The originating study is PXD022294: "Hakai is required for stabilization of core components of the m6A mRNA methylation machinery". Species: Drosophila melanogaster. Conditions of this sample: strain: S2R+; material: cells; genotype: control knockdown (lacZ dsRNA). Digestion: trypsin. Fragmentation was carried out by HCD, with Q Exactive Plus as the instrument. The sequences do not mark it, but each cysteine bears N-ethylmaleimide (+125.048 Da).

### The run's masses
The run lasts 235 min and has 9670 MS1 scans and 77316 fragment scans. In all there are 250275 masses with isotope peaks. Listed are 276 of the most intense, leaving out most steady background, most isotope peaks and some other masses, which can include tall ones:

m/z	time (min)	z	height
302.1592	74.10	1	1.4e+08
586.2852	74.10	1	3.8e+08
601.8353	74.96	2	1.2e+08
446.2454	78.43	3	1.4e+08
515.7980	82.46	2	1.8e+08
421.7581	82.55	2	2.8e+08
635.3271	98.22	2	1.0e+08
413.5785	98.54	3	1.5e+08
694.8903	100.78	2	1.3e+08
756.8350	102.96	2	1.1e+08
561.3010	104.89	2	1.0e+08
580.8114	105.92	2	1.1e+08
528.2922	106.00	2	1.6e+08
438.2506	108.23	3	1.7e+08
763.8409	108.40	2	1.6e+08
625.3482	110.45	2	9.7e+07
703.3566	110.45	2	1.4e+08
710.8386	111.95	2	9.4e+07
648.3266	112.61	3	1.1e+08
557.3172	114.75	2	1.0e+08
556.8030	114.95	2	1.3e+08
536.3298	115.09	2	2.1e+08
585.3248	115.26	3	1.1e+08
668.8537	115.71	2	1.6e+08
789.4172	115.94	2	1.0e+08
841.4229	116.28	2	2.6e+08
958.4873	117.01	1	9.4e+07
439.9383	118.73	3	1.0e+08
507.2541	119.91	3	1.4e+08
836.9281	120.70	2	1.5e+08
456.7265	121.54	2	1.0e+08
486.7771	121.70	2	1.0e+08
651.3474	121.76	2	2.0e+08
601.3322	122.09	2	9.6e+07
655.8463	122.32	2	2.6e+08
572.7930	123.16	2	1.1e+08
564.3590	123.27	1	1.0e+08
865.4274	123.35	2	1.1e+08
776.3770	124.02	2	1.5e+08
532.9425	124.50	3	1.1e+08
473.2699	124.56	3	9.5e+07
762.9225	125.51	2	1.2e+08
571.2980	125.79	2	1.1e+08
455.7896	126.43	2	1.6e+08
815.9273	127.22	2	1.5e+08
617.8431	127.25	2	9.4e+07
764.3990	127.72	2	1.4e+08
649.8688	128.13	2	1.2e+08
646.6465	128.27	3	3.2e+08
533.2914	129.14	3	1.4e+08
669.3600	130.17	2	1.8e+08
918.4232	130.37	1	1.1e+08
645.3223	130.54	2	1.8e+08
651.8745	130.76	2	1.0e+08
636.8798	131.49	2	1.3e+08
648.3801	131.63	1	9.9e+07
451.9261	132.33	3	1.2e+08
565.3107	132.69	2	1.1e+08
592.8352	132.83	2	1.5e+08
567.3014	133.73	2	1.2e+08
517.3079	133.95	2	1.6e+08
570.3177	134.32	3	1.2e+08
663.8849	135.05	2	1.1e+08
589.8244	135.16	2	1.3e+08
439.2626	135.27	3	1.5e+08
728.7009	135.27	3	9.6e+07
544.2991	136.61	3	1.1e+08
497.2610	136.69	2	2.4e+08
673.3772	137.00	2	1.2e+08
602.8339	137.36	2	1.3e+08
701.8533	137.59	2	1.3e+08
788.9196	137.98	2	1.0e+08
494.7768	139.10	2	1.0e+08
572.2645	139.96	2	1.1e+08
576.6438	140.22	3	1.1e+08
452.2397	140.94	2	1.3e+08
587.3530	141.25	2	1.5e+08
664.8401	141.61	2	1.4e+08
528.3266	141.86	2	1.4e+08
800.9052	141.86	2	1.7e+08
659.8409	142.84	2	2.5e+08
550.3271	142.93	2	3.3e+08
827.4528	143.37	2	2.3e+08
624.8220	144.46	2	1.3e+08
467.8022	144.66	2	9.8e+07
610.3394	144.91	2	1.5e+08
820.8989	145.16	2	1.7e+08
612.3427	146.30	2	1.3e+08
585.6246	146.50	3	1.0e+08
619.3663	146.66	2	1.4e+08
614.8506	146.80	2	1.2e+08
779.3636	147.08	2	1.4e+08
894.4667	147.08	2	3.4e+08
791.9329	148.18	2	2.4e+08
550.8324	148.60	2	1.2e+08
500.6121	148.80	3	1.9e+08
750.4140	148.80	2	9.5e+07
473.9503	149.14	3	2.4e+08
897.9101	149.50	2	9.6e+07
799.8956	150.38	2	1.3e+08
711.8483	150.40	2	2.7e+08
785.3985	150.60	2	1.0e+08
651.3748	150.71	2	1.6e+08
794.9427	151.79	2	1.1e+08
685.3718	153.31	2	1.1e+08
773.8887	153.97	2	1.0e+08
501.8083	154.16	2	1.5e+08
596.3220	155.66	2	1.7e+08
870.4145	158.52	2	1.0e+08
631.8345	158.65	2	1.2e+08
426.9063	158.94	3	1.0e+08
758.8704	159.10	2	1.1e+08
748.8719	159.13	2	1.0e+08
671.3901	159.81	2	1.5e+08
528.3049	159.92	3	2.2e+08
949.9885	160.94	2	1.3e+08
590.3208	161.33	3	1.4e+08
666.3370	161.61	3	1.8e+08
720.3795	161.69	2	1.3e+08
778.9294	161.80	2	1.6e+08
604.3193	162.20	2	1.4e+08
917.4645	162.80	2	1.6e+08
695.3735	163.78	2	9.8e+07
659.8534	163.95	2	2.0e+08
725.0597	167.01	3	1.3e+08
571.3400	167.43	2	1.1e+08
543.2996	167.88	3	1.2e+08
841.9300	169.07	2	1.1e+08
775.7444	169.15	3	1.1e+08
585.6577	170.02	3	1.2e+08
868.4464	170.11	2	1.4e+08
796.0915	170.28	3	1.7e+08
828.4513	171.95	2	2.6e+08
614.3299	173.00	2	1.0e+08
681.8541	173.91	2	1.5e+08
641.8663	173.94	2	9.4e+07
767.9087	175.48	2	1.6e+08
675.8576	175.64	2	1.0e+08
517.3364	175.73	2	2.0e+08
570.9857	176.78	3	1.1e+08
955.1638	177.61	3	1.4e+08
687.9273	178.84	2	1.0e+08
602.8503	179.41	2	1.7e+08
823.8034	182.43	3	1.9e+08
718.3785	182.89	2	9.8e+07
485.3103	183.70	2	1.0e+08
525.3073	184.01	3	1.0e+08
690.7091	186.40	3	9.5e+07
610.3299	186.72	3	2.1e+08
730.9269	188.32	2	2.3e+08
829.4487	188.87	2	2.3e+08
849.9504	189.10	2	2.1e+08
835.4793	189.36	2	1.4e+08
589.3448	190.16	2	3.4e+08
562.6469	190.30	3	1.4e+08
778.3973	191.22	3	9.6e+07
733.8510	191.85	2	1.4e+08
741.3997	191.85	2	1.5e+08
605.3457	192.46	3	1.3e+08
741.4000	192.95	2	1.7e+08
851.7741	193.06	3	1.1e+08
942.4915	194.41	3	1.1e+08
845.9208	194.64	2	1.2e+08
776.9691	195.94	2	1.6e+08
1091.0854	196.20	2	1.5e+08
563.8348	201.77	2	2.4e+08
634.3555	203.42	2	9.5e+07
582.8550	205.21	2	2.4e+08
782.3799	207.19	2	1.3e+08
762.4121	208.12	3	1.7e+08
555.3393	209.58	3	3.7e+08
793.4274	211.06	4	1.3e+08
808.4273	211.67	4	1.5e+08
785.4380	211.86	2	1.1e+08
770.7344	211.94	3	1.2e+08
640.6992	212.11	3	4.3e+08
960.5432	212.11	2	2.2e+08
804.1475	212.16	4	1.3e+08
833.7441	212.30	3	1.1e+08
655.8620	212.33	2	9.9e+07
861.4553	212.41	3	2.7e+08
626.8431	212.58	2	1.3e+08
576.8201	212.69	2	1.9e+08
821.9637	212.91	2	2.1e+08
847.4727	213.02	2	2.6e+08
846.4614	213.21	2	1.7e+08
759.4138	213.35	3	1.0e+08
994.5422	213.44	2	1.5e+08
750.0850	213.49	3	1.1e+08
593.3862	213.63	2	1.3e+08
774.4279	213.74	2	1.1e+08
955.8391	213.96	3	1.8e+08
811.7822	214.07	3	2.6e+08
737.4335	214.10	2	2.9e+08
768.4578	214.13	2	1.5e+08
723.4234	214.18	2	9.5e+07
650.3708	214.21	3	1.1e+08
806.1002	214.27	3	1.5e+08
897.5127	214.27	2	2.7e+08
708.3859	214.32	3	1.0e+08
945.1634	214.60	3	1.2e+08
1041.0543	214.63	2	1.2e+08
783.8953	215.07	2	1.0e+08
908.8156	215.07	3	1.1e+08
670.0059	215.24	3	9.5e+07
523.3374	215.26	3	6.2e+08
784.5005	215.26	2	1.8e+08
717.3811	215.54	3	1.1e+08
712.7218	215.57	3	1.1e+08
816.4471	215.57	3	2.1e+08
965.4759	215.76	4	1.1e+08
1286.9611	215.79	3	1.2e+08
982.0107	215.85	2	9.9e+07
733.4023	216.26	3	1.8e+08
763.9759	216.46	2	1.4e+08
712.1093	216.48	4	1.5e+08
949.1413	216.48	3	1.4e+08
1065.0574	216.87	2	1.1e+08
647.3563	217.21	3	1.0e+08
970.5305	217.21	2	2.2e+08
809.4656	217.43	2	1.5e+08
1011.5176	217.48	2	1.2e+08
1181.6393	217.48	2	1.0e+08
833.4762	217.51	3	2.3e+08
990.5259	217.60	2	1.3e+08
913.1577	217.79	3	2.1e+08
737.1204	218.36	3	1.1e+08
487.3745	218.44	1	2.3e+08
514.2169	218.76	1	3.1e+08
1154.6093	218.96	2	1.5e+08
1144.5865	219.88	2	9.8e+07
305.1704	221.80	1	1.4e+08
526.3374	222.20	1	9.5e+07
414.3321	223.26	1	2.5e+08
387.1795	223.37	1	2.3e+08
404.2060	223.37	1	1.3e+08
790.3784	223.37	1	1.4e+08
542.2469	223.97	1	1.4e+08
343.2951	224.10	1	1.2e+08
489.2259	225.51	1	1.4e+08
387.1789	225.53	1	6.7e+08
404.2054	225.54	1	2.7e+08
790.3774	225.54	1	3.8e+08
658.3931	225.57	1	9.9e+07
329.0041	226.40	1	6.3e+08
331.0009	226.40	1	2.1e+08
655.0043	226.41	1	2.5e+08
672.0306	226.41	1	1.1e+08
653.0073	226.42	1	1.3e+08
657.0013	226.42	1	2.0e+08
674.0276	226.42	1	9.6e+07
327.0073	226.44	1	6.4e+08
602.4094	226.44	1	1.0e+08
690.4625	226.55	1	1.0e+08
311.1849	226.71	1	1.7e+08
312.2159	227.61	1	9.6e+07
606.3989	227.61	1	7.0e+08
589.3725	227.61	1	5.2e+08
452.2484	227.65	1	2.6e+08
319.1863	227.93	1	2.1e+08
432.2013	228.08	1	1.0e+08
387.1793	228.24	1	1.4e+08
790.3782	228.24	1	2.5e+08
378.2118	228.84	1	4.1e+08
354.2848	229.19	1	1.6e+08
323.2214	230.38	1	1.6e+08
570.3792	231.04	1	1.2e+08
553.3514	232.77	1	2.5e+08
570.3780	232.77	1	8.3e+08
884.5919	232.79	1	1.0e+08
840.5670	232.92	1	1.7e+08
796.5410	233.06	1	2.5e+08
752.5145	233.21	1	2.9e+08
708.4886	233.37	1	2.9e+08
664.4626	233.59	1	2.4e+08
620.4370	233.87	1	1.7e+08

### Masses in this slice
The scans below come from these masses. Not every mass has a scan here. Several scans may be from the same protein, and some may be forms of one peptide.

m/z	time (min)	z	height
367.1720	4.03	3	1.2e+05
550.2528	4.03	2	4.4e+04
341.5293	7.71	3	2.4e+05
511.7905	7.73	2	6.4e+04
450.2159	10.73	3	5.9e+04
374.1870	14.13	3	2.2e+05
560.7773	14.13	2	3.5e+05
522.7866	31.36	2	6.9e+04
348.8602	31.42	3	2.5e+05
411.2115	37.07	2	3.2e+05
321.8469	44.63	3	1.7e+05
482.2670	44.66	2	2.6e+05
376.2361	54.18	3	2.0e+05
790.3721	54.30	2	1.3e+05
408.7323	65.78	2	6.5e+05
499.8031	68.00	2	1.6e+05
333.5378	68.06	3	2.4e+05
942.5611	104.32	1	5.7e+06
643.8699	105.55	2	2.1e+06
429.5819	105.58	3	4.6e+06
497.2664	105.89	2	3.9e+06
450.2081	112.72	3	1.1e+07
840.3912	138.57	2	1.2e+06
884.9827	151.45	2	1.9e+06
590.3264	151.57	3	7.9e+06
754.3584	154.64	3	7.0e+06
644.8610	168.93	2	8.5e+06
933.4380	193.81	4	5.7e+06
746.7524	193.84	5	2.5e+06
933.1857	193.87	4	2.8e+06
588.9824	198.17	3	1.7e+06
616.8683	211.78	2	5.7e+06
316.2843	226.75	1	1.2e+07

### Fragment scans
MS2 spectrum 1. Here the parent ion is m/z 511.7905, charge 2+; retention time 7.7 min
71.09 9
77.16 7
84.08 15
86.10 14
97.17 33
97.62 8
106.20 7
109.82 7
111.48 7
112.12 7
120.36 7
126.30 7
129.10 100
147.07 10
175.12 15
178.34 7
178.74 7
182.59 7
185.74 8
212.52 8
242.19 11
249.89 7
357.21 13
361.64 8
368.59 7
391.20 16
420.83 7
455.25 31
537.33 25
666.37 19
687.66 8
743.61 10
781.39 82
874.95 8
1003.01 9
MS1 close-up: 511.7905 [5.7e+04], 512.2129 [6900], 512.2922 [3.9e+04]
Labelled peaks:
mz,ion
175.12,y1 +R
537.33,y4 +PHK
666.37,y5 +E
781.39,y6 +D
391.20,y6^2+
455.25,y7^2+ +K
242.19,b2 +LK
357.21,b3 +D
84.08,immonium K-NH3
86.10,immonium L/I
Call: LKDEPHKR
Est. probability: 98%

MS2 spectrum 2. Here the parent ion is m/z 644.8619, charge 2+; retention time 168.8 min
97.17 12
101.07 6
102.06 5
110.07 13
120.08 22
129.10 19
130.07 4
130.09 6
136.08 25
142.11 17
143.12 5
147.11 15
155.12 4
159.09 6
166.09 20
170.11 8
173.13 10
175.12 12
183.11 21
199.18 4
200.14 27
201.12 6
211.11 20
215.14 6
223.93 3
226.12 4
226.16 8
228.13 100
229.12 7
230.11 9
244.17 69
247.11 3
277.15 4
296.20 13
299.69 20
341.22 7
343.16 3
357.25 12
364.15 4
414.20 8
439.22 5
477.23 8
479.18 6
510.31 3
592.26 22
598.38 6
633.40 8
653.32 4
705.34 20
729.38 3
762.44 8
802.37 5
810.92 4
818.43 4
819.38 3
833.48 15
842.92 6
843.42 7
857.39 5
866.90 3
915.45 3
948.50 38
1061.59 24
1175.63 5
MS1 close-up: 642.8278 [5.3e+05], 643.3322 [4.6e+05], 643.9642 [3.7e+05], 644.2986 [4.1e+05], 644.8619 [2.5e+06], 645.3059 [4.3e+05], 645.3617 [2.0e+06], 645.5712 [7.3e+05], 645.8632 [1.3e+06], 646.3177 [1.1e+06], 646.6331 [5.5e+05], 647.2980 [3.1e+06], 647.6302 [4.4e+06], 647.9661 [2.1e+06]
Labelled peaks:
mz,ion
147.11,y1 +K
244.17,y2 +P
357.25,y3 +I
633.40,y5 +YL
762.44,y6 +E
833.48,y7 +A
948.50,y8 +D
1061.59,y9 +I
1175.63,y10 +N
228.13,b2 +LN
341.22,b3 +I
819.38,b7
129.10,y1-H2O
130.09,y1-NH3
226.16,y2-H2O
211.11,b2-NH3
439.22,b4-NH3
802.37,b7-NH3
915.45,b8-NH3
200.14,a2
201.12,internal ID-CO
229.12,internal ID
277.15,internal YL
343.16,internal NID
364.15,internal AEY
414.20,internal NIDA
477.23,internal AEYL
479.18,internal DAEY
102.06,immonium E
136.08,immonium Y
Call: LNIDAEYLIPK
Est. probability: 99%

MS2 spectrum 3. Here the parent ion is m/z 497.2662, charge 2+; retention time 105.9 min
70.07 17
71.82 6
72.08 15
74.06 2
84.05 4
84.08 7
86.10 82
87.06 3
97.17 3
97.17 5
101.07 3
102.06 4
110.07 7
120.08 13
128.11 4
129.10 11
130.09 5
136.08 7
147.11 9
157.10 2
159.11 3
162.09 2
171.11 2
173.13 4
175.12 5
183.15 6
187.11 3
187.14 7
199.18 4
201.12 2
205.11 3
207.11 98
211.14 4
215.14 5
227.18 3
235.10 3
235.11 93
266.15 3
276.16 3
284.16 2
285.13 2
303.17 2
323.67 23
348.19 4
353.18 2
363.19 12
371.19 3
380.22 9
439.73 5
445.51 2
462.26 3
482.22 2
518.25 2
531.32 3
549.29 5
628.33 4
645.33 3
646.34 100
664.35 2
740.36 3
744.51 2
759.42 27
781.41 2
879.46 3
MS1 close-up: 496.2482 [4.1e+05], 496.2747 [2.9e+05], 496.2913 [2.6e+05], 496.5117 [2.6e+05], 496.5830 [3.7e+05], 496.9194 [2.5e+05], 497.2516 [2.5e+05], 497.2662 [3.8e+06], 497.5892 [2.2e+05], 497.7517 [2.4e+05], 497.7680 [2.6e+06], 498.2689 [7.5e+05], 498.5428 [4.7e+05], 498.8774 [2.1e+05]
Labelled peaks:
mz,ion
147.11,y1 +K
276.16,y2 +E
363.19,y3 +S
462.26,y4 +V
549.29,y5 +S
646.34,y6 +P
323.67,y6^2+
759.42,y7 +L
380.22,y7^2+
235.11,b2 +SF
348.19,b3 +L
129.10,y1-H2O
130.09,y1-NH3
628.33,y6-H2O
207.11,a2
159.11,internal SV-CO
183.15,internal LP-CO
187.11,internal SV
211.14,internal LP
266.15,internal PSV-H2O
284.16,internal PSV
371.19,internal PSVS
70.07,immonium P
72.08,immonium V
84.05,immonium E-H2O
84.08,immonium K-NH3
86.10,immonium L/I
102.06,immonium E
120.08,immonium F
Call: SFLPSVSEK
Est. probability: 99%

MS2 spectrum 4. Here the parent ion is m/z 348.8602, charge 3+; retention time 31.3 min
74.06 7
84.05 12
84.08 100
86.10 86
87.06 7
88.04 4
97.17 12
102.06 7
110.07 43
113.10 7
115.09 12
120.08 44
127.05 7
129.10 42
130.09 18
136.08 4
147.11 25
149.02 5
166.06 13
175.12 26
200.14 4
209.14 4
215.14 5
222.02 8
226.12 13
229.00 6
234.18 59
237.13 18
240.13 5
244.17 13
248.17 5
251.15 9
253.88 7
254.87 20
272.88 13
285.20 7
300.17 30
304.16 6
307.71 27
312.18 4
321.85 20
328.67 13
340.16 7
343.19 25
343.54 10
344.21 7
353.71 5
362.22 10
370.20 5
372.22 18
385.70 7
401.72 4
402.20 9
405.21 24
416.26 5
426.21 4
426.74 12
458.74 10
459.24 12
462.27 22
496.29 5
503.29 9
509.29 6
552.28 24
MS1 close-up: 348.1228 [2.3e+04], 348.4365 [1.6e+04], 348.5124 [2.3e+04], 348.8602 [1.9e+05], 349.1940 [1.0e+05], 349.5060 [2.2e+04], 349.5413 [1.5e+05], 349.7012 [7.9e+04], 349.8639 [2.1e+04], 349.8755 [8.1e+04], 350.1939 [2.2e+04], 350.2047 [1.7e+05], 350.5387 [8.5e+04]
Labelled peaks:
mz,ion
147.11,y1 +K
74.06,y1^2+
372.22,y3 +PQ
402.20,y6^2+ +HFM[Oxidation]
458.74,y7^2+ +L
385.70,b6^2+
129.10,y1-H2O
130.09,y1-NH3
370.20,y6-CH4SO^2+
426.74,y7-CH4SO^2+
362.22,b3-NH3
509.29,b4-NH3
328.67,b5-NH3^2+
343.19,parent-NH3^3+
84.05,immonium Q-NH3
84.08,immonium K-NH3
86.10,immonium L/I
110.07,immonium H
120.08,immonium F
459.24,y7^2+ iso1
Call: KLHFM[Oxidation]PQK
Est. probability: 99%

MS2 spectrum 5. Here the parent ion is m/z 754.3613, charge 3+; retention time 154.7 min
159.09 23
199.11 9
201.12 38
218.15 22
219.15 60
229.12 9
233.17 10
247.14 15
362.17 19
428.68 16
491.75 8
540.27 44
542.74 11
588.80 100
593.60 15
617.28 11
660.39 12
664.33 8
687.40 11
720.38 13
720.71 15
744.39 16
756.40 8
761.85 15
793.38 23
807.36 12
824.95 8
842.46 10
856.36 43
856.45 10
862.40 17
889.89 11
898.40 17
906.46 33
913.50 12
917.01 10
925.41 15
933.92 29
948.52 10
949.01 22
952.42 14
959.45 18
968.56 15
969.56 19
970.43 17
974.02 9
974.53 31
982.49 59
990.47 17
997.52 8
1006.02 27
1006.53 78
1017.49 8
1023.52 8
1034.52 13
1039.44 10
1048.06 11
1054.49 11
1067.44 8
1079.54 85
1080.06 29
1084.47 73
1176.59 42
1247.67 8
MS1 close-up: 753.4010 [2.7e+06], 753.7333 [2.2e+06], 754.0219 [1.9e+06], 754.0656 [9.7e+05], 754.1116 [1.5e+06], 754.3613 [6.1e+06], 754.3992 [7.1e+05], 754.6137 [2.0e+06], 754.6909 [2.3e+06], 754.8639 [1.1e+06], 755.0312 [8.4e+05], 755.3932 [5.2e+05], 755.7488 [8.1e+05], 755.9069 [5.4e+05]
Labelled peaks:
mz,ion
218.15,y2 +AK
756.40,y6
982.49,y8 +PE
491.75,y8^2+
1079.54,y9 +P
540.27,y9^2+
1176.59,y10 +P
588.80,y10^2+
229.12,b2 +DL
970.43,b9
1084.47,b10 +N
542.74,b10^2+
862.40,y15-NH3^2+
952.42,b9-H2O
1067.44,b10-NH3
201.12,a2
Call: DLPGHAESYNPPPEYLFDAK picked at isotope +1
Est. probability: 90%

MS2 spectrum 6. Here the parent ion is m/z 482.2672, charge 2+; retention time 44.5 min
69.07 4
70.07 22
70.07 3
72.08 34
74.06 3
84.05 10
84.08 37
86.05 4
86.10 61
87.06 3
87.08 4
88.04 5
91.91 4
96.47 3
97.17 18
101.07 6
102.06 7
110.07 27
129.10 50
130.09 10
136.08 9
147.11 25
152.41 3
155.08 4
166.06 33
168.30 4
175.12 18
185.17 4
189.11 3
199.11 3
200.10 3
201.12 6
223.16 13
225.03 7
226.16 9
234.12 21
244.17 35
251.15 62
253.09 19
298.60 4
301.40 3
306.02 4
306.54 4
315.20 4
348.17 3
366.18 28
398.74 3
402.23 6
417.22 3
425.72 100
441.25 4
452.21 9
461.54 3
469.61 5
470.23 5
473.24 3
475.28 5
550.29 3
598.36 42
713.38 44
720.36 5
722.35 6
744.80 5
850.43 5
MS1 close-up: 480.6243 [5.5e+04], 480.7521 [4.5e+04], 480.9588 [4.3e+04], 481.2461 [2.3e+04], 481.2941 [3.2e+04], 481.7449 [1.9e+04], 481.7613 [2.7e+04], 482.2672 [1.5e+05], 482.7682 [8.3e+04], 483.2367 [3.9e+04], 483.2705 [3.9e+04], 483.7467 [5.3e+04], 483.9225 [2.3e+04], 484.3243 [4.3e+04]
Labelled peaks:
mz,ion
147.11,y1 +K
244.17,y2 +P
315.20,y3 +A
402.23,y4 +S
598.36,y6 +PV
713.38,y7 +D
425.72,y8^2+ +H
251.15,b2 +IH
366.18,b3 +D
720.36,b7
129.10,y1-H2O
130.09,y1-NH3
226.16,y2-H2O
348.17,b3-H2O
223.16,a2
253.09,internal HD
70.07,immonium P
72.08,immonium V
84.08,immonium K-NH3
86.10,immonium L/I
88.04,immonium D
110.07,immonium H
Call: IHDPVSAPK
Est. probability: 99%

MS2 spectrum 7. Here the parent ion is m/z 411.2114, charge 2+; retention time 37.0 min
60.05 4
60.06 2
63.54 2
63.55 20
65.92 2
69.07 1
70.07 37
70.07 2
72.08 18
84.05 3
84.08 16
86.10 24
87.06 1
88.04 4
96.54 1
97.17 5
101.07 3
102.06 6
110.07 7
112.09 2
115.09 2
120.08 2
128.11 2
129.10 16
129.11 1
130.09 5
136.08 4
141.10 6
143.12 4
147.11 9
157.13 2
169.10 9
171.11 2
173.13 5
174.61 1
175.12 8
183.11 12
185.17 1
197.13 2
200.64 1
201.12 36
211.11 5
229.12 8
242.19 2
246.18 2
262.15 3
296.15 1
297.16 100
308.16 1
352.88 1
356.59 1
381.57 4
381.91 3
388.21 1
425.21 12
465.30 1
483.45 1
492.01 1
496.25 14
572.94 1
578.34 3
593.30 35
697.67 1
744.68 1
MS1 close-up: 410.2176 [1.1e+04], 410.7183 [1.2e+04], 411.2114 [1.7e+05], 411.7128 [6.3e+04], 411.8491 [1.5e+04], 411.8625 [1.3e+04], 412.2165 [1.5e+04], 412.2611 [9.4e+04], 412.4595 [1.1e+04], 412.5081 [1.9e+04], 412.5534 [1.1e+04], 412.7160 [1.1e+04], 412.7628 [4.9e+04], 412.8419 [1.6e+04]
Labelled peaks:
mz,ion
175.12,y1 +R
262.15,y2 +S
425.21,y3 +Y
496.25,y4 +A
593.30,y5 +P
297.16,y5^2+
229.12,b2 +EV
211.11,b2-H2O
308.16,b3-H2O
102.06,a1
201.12,a2
141.10,internal PA-CO
169.10,internal PA
197.13,internal VP
60.05,immonium S
70.07,immonium P
72.08,immonium V
84.05,immonium E-H2O
112.09,immonium R-NH3
129.11,immonium R
136.08,immonium Y
Call: EVPAYSR
Est. probability: 98%

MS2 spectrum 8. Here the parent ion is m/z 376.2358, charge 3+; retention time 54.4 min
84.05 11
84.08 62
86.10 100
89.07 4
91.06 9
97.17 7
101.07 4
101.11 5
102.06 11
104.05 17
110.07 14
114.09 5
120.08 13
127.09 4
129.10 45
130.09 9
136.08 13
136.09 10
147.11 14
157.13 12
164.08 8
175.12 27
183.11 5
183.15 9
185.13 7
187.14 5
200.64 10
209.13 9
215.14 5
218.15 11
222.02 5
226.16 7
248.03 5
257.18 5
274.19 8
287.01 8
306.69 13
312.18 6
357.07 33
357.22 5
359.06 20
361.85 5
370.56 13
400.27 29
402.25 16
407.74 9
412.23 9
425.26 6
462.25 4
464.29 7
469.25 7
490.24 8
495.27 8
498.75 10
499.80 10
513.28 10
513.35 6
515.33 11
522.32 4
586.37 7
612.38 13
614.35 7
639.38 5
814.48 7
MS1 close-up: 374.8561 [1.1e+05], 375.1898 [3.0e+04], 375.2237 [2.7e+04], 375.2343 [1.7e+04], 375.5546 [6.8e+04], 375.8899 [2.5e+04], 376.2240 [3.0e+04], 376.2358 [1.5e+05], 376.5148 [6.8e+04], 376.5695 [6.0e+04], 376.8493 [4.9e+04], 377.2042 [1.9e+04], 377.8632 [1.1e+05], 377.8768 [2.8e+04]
Labelled peaks:
mz,ion
175.12,y1 +R
400.27,y3 +PK
200.64,y3^2+
513.35,y4 +L
257.18,y4^2+
357.22,y6^2+ +AE
814.48,y7 +T
407.74,y7^2+
464.29,y8^2+ +L
499.80,y9^2+ +A
614.35,b6
183.11,b2-NH3
101.11,a1
370.56,parent-NH3^3+
84.05,immonium E-H2O
84.08,immonium K-NH3
86.10,immonium L/I
102.06,immonium E
Call: KALTAELPKR
Est. probability: 99%

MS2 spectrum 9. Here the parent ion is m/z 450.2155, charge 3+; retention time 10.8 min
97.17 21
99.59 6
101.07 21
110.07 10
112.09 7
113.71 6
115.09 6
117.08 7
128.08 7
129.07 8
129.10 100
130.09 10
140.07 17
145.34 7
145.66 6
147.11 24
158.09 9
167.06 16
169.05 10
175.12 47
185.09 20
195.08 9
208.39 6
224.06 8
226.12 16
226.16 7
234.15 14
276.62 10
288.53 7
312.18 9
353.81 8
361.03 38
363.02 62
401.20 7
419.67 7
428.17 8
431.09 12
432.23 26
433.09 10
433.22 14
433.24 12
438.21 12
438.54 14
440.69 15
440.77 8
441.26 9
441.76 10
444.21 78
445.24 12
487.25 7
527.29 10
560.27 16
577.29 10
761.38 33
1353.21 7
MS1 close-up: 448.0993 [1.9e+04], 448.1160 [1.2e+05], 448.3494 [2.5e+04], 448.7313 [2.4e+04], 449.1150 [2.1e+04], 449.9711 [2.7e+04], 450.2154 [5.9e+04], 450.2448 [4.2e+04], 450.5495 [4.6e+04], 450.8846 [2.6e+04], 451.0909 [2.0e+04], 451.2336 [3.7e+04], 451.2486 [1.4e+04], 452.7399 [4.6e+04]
Labelled peaks:
mz,ion
147.11,y1 +K
234.15,y2 +S
433.24,y5 +GAA
577.29,y7 +GS
761.38,y9 +PS
445.24,y10^2+ +K
560.27,y12^2+ +DD
129.10,y1-H2O
130.09,y1-NH3
101.07,a1
444.21,parent-H2O^3+
Call: QTDDKPSGSGAASK
Est. probability: 98%

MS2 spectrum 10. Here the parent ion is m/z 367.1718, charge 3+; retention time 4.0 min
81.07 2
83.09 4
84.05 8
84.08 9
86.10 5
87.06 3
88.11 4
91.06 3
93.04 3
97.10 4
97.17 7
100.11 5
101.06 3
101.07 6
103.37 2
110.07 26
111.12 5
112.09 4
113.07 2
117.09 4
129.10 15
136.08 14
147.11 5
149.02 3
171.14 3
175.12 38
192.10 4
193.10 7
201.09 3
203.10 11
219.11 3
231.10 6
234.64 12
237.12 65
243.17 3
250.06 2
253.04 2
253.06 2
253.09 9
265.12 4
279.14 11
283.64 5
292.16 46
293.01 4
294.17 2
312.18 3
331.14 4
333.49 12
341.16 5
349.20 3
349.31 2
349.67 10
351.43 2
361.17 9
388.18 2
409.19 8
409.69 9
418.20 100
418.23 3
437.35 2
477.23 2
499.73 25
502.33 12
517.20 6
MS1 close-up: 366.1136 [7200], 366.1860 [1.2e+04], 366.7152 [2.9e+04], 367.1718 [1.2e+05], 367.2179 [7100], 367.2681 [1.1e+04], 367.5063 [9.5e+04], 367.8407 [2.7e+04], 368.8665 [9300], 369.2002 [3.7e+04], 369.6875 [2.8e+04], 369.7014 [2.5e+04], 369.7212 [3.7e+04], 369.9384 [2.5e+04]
Labelled peaks:
mz,ion
175.12,y1 +R
312.18,y2 +H
234.64,y3^2+ +R
292.16,y4^2+ +D
349.67,y5^2+ +D
418.20,y6^2+ +H
279.14,y6^3+
499.73,y7^2+ +Y
333.49,y7^3+
265.12,b2 +TY
517.20,b4 +HD
294.17,y2-H2O
283.64,y4-NH3^2+
341.16,y5-NH3^2+
409.19,y6-H2O^2+
409.69,y6-NH3^2+
237.12,a2
361.17,parent-H2O^3+
253.09,internal HD
110.07,immonium H
112.09,immonium R-NH3
136.08,immonium Y
Call: TYHDDRHR
Est. probability: 99%

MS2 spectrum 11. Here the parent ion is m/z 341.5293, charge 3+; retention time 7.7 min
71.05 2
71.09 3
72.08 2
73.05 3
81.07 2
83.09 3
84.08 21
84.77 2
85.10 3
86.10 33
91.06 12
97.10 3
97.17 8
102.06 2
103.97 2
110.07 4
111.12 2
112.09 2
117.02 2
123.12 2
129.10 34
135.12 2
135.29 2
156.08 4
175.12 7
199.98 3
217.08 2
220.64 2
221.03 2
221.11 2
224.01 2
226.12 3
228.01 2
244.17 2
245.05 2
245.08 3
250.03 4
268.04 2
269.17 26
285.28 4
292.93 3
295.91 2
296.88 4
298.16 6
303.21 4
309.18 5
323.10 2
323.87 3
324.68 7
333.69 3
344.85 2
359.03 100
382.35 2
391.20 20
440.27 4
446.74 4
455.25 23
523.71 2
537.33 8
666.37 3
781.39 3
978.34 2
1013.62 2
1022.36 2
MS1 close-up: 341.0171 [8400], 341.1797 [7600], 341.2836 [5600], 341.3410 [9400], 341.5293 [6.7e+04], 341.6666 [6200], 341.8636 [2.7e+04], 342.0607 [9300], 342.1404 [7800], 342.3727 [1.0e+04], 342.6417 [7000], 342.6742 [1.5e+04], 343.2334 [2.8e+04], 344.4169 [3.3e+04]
Same neutral mass as scan 1, in a different charge state and at about the same time. The peaks in common include that scan's y1, y4, y5, y6, y6^2+ and y7^2+.
Labelled peaks:
mz,ion
175.12,y1 +R
303.21,y2 +K
440.27,y3 +H
220.64,y3^2+
537.33,y4 +P
269.17,y4^2+
666.37,y5 +E
333.69,y5^2+
781.39,y6 +D
391.20,y6^2+
455.25,y7^2+ +K
324.68,y5-H2O^2+
446.74,y7-NH3^2+
84.08,immonium K-NH3
86.10,immonium L/I
102.06,immonium E
110.07,immonium H
112.09,immonium R-NH3
Call: LKDEPHKR
Est. probability: 99%

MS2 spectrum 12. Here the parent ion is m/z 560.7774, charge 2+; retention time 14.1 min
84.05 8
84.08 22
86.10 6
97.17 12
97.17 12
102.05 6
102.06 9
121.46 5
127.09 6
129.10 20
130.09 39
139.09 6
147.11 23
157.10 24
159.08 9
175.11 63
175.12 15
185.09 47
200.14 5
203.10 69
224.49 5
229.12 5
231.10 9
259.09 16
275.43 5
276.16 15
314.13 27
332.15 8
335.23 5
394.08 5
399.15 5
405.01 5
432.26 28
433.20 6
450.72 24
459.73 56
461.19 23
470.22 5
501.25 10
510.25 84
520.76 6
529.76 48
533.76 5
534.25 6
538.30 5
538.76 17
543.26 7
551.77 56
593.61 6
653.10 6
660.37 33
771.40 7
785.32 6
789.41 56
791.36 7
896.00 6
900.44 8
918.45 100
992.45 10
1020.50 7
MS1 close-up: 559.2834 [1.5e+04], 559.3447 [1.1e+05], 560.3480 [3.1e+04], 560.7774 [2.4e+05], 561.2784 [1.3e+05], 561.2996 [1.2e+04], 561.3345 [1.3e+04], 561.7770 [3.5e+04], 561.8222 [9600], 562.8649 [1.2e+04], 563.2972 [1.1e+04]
Labelled peaks:
mz,ion
147.11,y1 +K
276.16,y2 +E
432.26,y3 +R
660.37,y5 +VE
789.41,y6 +E
918.45,y7 +E
459.73,y7^2+
510.25,y8^2+ +T
203.10,b2 +TT
332.15,b3 +E
461.19,b4 +E
129.10,y1-H2O
130.09,y1-NH3
771.40,y6-H2O
900.44,y7-H2O
450.72,y7-H2O^2+
501.25,y8-H2O^2+
185.09,b2-H2O
314.13,b3-H2O
175.11,a2
551.77,parent-H2O^2+
229.12,internal EV
231.10,internal TE
259.09,internal EE
84.05,immonium E-H2O
84.08,immonium K-NH3
102.06,immonium E
Call: TTEEVEREK
Est. probability: 99%

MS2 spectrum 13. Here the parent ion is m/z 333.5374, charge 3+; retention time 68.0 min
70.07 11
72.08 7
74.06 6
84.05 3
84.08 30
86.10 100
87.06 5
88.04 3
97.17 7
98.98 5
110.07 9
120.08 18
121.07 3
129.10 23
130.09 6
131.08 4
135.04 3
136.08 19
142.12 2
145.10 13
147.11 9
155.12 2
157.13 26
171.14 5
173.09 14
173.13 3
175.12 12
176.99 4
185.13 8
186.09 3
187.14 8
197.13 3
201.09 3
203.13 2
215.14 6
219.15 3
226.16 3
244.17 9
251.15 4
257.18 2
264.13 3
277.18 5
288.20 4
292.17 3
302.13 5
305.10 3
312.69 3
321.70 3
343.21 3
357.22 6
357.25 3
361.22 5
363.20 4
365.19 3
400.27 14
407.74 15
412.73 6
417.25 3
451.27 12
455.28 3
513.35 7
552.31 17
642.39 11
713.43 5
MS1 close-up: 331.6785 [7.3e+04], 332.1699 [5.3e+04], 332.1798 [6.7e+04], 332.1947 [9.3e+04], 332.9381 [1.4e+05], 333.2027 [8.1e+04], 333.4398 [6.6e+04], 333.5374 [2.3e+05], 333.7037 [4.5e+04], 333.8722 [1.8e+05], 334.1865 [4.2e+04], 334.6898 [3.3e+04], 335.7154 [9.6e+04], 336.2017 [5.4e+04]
Against scan 8, the neutral mass is about 128.10 Da lighter. Recurring here: that scan's y1, y3, y4, y4^2+ and y7^2+.
Labelled peaks:
mz,ion
175.12,y1 +R
400.27,y3 +PK
513.35,y4 +L
257.18,y4^2+
642.39,y5 +E
321.70,y5^2+
713.43,y6 +A
407.74,y7^2+ +T
185.13,b2 +AL
312.69,y5-H2O^2+
455.28,y8-H2O^2+
157.13,a2
145.10,internal TA-CO
173.09,internal TA
187.14,internal LT-CO
197.13,internal LT-H2O
201.09,internal AE
215.14,internal LT
226.16,internal PK
302.13,internal TAE
70.07,immonium P
74.06,immonium T
84.05,immonium E-H2O
84.08,immonium K-NH3
86.10,immonium L/I
Call: ALTAELPKR
Est. probability: 99%

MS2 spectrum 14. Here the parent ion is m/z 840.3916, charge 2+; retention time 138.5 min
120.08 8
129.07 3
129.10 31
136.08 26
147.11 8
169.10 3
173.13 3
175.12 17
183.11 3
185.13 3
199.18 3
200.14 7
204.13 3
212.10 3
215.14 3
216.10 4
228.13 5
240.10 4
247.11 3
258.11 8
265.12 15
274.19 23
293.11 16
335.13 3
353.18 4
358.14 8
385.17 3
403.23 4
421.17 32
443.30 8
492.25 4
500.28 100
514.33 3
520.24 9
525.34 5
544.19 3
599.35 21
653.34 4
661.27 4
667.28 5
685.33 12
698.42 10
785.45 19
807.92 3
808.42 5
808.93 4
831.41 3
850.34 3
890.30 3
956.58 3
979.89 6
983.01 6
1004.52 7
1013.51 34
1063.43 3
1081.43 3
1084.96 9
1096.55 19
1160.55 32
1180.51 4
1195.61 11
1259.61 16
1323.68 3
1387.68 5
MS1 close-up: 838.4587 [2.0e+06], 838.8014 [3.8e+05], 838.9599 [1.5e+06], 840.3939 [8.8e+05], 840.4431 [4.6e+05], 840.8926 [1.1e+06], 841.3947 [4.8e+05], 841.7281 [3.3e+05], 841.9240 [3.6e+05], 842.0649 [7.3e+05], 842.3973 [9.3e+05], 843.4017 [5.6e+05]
Labelled peaks:
mz,ion
175.12,y1 +R
274.19,y2 +V
403.23,y3 +E
500.28,y4 +P
599.35,y5 +V
698.42,y6 +V
785.45,y7 +S
1013.51,y8 +C
1160.55,y9 +M[Oxidation]
1259.61,y10 +V
1387.68,y11 +Q
293.11,b2 +YE
421.17,b3 +Q
520.24,b4 +V
667.28,b5 +M[Oxidation]
1081.43,b8 +CSV
1180.51,b9 +V
1096.55,y9-CH4SO
1195.61,y10-CH4SO
1323.68,y11-CH4SO
685.33,y11-H2O^2+
1063.43,b8-H2O
265.12,a2
492.25,a4
200.14,internal QV-CO
228.13,internal QV
240.10,internal EQ-H2O
247.11,internal VM[Oxidation]
258.11,internal EQ
136.08,immonium Y
Call: YEQVM[Oxidation]CSVVPEVR
Est. probability: 99%

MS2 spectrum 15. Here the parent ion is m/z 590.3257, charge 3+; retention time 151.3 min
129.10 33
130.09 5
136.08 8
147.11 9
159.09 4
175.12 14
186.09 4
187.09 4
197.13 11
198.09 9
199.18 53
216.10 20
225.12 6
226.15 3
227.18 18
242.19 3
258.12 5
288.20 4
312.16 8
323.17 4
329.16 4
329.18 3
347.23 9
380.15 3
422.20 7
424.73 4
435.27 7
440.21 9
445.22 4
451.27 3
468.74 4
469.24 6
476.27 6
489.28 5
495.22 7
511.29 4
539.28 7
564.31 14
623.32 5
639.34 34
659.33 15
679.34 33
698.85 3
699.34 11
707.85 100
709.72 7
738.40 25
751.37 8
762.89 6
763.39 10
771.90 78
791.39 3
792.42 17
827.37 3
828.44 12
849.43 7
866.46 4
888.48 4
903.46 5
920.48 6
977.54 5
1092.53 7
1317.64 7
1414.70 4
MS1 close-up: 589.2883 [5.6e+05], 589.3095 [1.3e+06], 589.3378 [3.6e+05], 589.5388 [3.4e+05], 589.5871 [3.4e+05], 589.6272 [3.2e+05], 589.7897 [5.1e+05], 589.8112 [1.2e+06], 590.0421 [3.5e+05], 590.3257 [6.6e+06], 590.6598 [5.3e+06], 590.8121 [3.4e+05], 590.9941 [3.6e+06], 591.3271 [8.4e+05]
Labelled peaks:
mz,ion
175.12,y1 +R
288.20,y2 +L
435.27,y3 +F
564.31,y4 +E
679.34,y5 +D
792.42,y6 +I
920.48,y7 +Q
1092.53,y9 +GD
1317.64,y11 +PQ
659.33,y11^2+
1414.70,y12 +P
707.85,y12^2+
771.90,y13^2+ +K
828.44,y14^2+ +I
227.18,b2 +II
977.54,b9
489.28,b9^2+
903.46,y7-NH3
698.85,y12-H2O^2+
699.34,y12-NH3^2+
762.89,y13-H2O^2+
763.39,y13-NH3^2+
199.18,a2
186.09,internal QG
226.15,internal KP
242.19,internal IK
323.17,internal PPQ
451.27,internal KPPQ
495.22,internal PPQGD
Call: IIKPPQGDQIDEFLR
Est. probability: 99%

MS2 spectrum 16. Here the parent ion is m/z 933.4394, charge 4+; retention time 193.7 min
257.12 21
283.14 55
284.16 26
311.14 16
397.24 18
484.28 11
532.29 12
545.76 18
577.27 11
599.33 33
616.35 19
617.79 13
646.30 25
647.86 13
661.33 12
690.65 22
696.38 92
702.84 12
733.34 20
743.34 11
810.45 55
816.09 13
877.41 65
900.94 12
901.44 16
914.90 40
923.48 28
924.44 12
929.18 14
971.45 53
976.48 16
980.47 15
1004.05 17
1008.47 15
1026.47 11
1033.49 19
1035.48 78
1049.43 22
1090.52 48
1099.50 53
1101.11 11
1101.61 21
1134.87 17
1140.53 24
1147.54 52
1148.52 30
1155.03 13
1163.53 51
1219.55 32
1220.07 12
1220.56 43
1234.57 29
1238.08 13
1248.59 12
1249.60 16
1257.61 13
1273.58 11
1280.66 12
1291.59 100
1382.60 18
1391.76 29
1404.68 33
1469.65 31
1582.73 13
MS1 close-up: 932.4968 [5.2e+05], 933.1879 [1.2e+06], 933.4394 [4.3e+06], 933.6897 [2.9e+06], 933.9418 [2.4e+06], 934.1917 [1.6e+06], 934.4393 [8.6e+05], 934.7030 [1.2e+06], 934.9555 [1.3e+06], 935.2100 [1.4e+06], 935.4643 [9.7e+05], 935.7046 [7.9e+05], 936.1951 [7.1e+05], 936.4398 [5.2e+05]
Labelled peaks:
mz,ion
532.29,y4
661.33,y5 +E
877.41,y7 +SE
976.48,y8 +V
1033.49,y9 +G
1147.54,y11 +GG
1234.57,y12 +S
617.79,y12^2+
1291.59,y13 +G
646.30,y13^2+
1404.68,y14 +L
702.84,y14^2+
1140.53,y31^3+
311.14,b2 +FY
1090.52,b9
545.76,b9^2+
743.34,b12^2+ +EHE
914.90,b15^2+ +LDD
971.45,b16^2+ +L
1035.48,b17^2+ +Q
690.65,b17^3+
1099.50,b18^2+ +Q
733.34,b18^3+
1163.53,b19^2+ +Q
1220.07,b20^2+ +L
1248.59,b21^2+ +G
1273.58,y13-H2O
1026.47,b17-H2O^2+
1155.03,b19-NH3^2+
283.14,a2
257.12,internal QQ
Call: FYDSLVIHDEHELDDLQQQLGSGGGVSEEFHTK picked at isotope +1
Est. probability: 99%

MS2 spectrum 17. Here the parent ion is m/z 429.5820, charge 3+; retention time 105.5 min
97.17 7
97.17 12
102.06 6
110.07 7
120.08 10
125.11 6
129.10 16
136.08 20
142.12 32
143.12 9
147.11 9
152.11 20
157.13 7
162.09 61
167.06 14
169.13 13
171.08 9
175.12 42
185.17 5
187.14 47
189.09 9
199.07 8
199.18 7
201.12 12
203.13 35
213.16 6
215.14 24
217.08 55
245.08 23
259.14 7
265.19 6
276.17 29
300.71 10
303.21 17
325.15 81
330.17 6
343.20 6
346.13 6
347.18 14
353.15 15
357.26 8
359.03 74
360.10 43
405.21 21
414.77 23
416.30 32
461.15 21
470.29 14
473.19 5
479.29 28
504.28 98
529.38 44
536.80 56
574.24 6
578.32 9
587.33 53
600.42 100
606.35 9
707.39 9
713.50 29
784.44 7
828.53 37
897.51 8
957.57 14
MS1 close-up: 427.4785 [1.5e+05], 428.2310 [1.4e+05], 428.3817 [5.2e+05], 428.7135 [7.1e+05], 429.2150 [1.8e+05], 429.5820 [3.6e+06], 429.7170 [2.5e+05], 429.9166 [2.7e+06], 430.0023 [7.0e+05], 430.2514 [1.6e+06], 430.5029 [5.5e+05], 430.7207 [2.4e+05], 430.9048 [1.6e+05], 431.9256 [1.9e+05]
Labelled peaks:
mz,ion
175.12,y1 +R
303.21,y2 +K
416.30,y3 +I
529.38,y4 +L
265.19,y4^2+
600.42,y5 +A
300.71,y5^2+
713.50,y6 +I
357.26,y6^2+
828.53,y7 +D
414.77,y7^2+
957.57,y8 +E
479.29,y8^2+
536.80,y9^2+ +D
587.33,y10^2+ +T
215.14,b2 +LT
330.17,b3 +D
574.24,b5 +ED
470.29,y8-H2O^2+
578.32,y10-H2O^2+
187.14,a2
189.09,internal TD-CO
199.07,internal TD-H2O
217.08,internal TD
245.08,internal DE
346.13,internal TDE
360.10,internal DED
461.15,internal TDED
473.19,internal DEDI
102.06,immonium E
Call: LTDEDIALIKR
Est. probability: 99%

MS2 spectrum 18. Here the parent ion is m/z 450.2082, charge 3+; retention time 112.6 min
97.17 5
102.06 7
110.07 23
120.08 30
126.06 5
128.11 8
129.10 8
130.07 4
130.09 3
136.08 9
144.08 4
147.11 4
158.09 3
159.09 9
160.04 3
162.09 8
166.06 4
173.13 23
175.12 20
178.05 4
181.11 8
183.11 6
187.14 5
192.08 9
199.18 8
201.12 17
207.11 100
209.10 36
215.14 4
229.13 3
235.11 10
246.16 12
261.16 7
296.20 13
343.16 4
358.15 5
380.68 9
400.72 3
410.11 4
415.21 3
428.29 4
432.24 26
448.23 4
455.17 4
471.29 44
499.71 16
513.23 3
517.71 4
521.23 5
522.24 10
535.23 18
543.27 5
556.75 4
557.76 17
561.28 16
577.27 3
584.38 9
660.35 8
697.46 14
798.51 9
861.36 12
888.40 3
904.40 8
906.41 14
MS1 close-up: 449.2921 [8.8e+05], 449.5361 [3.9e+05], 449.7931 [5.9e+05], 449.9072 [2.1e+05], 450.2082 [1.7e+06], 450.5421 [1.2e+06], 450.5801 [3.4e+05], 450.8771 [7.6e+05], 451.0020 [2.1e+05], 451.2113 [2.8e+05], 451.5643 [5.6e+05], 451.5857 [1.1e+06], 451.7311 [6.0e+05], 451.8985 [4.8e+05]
Labelled peaks: no assignments
Call: no confident match

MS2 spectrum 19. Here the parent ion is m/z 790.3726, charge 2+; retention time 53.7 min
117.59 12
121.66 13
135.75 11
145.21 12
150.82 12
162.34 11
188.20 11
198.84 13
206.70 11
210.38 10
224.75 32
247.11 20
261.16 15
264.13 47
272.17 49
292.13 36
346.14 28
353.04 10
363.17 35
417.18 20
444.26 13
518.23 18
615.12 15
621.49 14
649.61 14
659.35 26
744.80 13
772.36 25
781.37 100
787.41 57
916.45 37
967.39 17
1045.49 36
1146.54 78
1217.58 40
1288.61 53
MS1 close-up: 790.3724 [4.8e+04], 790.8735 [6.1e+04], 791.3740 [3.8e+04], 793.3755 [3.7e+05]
Labelled peaks:
mz,ion
272.17,y2 +PR
444.26,y4 +AT
659.35,y6 +SQ
787.41,y8 +GA
916.45,y9 +E
1045.49,y10 +E
1146.54,y11 +T
1217.58,y12 +A
1288.61,y13 +A
292.13,b2 +QY
363.17,b3 +A
346.14,b3-NH3
417.18,b4-NH3
518.23,b5-NH3
264.13,a2
781.37,parent-H2O^2+
Call: QYAATEEGASQATPR
Est. probability: 99%

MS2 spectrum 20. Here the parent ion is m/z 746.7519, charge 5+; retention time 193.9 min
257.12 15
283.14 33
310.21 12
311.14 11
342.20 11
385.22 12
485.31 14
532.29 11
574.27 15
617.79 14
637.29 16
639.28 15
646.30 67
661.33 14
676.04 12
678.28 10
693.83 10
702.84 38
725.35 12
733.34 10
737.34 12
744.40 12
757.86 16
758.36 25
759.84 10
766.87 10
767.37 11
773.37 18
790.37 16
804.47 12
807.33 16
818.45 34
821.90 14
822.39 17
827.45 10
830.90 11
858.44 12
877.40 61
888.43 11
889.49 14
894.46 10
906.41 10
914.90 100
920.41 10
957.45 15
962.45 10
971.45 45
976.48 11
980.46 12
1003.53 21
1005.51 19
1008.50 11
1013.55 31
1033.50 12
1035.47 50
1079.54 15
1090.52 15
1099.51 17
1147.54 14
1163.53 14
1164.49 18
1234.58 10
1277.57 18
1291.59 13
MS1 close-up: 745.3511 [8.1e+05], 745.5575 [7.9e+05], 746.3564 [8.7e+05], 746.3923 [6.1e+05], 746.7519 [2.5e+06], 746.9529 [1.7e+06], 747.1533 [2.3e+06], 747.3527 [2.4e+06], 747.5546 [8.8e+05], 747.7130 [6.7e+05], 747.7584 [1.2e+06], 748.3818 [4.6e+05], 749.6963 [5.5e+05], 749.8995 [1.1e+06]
Labelled peaks:
mz,ion
385.22,y3 +HTK
532.29,y4 +F
661.33,y5 +E
790.37,y6 +E
877.40,y7 +S
976.48,y8 +V
1033.50,y9 +G
1147.54,y11 +GG
574.27,y11^2+
1234.58,y12 +S
617.79,y12^2+
1291.59,y13 +G
646.30,y13^2+
702.84,y14^2+ +L
766.87,y15^2+ +Q
830.90,y16^2+ +Q
311.14,b2 +FY
725.35,b6
1090.52,b9 +IHD
914.90,b15^2+
971.45,b16^2+ +L
1035.47,b17^2+ +Q
1099.51,b18^2+ +Q
733.34,b18^3+
1163.53,b19^2+ +Q
637.29,y13-H2O^2+
693.83,y14-H2O^2+
757.86,y15-H2O^2+
758.36,y15-NH3^2+
821.90,y16-H2O^2+
822.39,y16-NH3^2+
962.45,b16-H2O^2+
283.14,a2
257.12,internal QQ
767.37,y15^2+ iso1
Call: FYDSLVIHDEHELDDLQQQLGSGGGVSEEFHTK
Est. probability: 99%

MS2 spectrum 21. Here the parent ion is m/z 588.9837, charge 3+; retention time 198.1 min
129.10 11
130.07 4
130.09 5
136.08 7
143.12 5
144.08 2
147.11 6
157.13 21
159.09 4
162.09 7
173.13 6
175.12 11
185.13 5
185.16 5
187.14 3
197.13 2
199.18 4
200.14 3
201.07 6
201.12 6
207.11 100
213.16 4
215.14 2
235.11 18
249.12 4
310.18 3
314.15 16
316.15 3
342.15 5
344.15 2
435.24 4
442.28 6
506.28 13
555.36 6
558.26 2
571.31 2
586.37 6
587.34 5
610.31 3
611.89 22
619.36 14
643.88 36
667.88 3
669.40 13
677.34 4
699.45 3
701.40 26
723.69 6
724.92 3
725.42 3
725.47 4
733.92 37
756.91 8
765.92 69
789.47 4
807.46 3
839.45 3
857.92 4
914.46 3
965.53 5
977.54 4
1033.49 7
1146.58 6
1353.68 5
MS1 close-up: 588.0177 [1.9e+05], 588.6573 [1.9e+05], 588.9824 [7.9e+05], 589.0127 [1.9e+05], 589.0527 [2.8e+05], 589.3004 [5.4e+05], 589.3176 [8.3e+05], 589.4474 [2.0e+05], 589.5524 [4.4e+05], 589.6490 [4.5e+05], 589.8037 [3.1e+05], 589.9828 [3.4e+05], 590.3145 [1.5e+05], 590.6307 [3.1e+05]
Labelled peaks:
mz,ion
175.12,y1 +R
435.24,y3 +M[Oxidation]L
506.28,y4 +A
619.36,y5 +I
310.18,y5^2+
789.47,y7 +GI
587.34,y10^2+ +RVE
643.88,y11^2+ +I
701.40,y12^2+ +D
765.92,y13^2+ +E
839.45,y14^2+ +F
235.11,b2 +SF
1033.49,b9
1146.58,b10 +I
442.28,y4-CH4SO
555.36,y5-CH4SO
725.47,y7-CH4SO
611.89,y11-CH4SO^2+
669.40,y12-CH4SO^2+
733.92,y13-CH4SO^2+
756.91,y13-H2O^2+
807.46,y14-CH4SO^2+
207.11,a2
157.13,internal IA-CO
185.13,internal IA
Call: SFEDIRVEGIIAM[Oxidation]LR
Est. probability: 99%

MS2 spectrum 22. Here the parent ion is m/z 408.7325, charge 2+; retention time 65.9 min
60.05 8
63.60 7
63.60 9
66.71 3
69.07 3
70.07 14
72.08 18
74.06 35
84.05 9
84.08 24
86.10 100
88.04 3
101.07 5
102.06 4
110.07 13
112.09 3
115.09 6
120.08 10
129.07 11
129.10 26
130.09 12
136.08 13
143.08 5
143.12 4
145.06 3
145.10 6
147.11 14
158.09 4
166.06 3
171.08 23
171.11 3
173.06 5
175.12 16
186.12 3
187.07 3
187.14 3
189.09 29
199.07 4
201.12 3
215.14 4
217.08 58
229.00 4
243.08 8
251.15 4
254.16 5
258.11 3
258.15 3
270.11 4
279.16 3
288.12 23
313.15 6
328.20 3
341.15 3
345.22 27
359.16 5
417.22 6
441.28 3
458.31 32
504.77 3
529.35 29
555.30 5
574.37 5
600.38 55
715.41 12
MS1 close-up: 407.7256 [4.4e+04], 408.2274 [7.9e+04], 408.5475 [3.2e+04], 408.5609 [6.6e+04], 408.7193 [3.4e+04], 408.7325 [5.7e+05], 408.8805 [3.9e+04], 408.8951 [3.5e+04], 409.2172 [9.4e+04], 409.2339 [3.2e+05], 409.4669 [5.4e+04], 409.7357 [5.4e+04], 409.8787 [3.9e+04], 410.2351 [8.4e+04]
Labelled peaks:
mz,ion
175.12,y1 +R
345.22,y3 +GL
458.31,y4 +L
529.35,y5 +A
600.38,y6 +A
715.41,y7 +D
217.08,b2 +TD
288.12,b3 +A
359.16,b4 +A
158.09,y1-NH3
328.20,y3-NH3
441.28,y4-NH3
199.07,b2-H2O
270.11,b3-H2O
341.15,b4-H2O
74.06,a1
189.09,a2
115.09,internal AA-CO
143.08,internal AA
143.12,internal LG-CO
171.11,internal LG
187.07,internal DA
258.11,internal DAA
86.10,immonium L/I
88.04,immonium D
112.09,immonium R-NH3
Call: TDAALGLR
Est. probability: 99%

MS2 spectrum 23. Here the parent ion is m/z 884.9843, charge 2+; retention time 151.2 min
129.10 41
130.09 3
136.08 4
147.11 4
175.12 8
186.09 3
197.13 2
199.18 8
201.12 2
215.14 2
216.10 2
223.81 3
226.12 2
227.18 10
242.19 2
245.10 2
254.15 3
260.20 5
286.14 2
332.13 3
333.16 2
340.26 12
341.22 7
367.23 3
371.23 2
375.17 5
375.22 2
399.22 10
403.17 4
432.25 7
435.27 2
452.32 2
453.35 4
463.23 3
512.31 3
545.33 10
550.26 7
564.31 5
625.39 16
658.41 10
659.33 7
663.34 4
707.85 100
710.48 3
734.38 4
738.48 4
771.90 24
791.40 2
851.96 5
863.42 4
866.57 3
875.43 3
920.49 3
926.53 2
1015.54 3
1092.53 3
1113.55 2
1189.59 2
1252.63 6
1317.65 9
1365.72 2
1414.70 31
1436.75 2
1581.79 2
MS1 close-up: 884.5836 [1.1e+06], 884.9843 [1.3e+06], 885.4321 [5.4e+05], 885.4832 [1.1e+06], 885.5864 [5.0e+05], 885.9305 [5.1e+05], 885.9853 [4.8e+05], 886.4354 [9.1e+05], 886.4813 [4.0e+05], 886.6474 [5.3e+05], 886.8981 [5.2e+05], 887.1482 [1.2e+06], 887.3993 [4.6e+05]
Same neutral mass as scan 15, in a different charge state and at about the same time. The peaks in common include that scan's y4, y7, y9, y11, y11^2+, y12, y12^2+ and y13^2+.
Labelled peaks:
mz,ion
175.12,y1 +R
435.27,y3 +FL
564.31,y4 +E
920.49,y7 +QID
1092.53,y9 +GD
1317.65,y11 +PQ
659.33,y11^2+
1414.70,y12 +P
707.85,y12^2+
771.90,y13^2+ +K
227.18,b2 +II
452.32,b4 +KP
199.18,a2
186.09,internal QG
226.12,internal PQ
242.19,internal IK
Call: IIKPPQGDQIDEFLR
Est. probability: 99%

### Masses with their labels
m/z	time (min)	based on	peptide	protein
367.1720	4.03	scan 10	TYHDDRHR	Impbeta11
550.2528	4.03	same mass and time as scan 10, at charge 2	TYHDDRHR	Impbeta11
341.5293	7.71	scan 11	LKDEPHKR	CG5033
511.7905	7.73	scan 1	LKDEPHKR	CG5033
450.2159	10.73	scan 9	QTDDKPSGSGAASK	CG5033
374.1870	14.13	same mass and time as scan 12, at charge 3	TTEEVEREK	CG5033
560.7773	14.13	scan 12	TTEEVEREK	CG5033
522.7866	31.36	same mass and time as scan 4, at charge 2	KLHFM[Oxidation]PQK	CG5033
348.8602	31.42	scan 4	KLHFM[Oxidation]PQK	CG5033
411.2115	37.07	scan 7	EVPAYSR	CG5033
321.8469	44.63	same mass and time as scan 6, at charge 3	IHDPVSAPK	CG5033
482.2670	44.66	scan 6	IHDPVSAPK	CG5033
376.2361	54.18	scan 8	KALTAELPKR	CG5033
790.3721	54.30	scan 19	QYAATEEGASQATPR	Impbeta11
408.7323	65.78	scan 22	TDAALGLR	Impbeta11
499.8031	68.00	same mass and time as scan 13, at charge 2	ALTAELPKR	CG5033
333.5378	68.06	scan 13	ALTAELPKR	CG5033
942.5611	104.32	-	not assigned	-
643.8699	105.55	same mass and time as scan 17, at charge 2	LTDEDIALIKR	CG5033
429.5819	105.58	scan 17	LTDEDIALIKR	CG5033
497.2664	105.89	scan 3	SFLPSVSEK	CG5033
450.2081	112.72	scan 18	not assigned	-
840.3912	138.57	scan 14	YEQVM[Oxidation]CSVVPEVR	Impbeta11
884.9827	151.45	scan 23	IIKPPQGDQIDEFLR	CG5033
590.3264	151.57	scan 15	IIKPPQGDQIDEFLR	CG5033
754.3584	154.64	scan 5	DLPGHAESYNPPPEYLFDAK picked at isotope +1	CG5033
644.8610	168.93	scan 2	LNIDAEYLIPK	CG5033
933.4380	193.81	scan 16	FYDSLVIHDEHELDDLQQQLGSGGGVSEEFHTK picked at isotope +1	Impbeta11
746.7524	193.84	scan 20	FYDSLVIHDEHELDDLQQQLGSGGGVSEEFHTK	Impbeta11
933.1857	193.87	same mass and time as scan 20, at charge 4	FYDSLVIHDEHELDDLQQQLGSGGGVSEEFHTK	Impbeta11
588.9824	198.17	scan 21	SFEDIRVEGIIAM[Oxidation]LR	Impbeta11
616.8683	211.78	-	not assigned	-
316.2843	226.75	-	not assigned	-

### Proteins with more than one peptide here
- Scans 1, 2, 3, 4, 5, 6, 7, 8, 9, 11, 12, 13, 15, 17 and 23: 13 peptides of Ribosome biogenesis protein BOP1 homolog (CG5033, Q7K0Y1). These scans cover residues 118-141, 186-200, 222-232, 271-279, 296-304, 328-336, 338-357, 365-380, 386-392 and 415-425 of its 784 residues.
- Scans 10, 14, 16, 19, 20, 21 and 22: 6 peptides of Importin beta11 (Impbeta11, Q7K0Q2). These scans cover residues 786-800, 808-815, 930-977, 983-990 and 1023-1035 of its 1075 residues.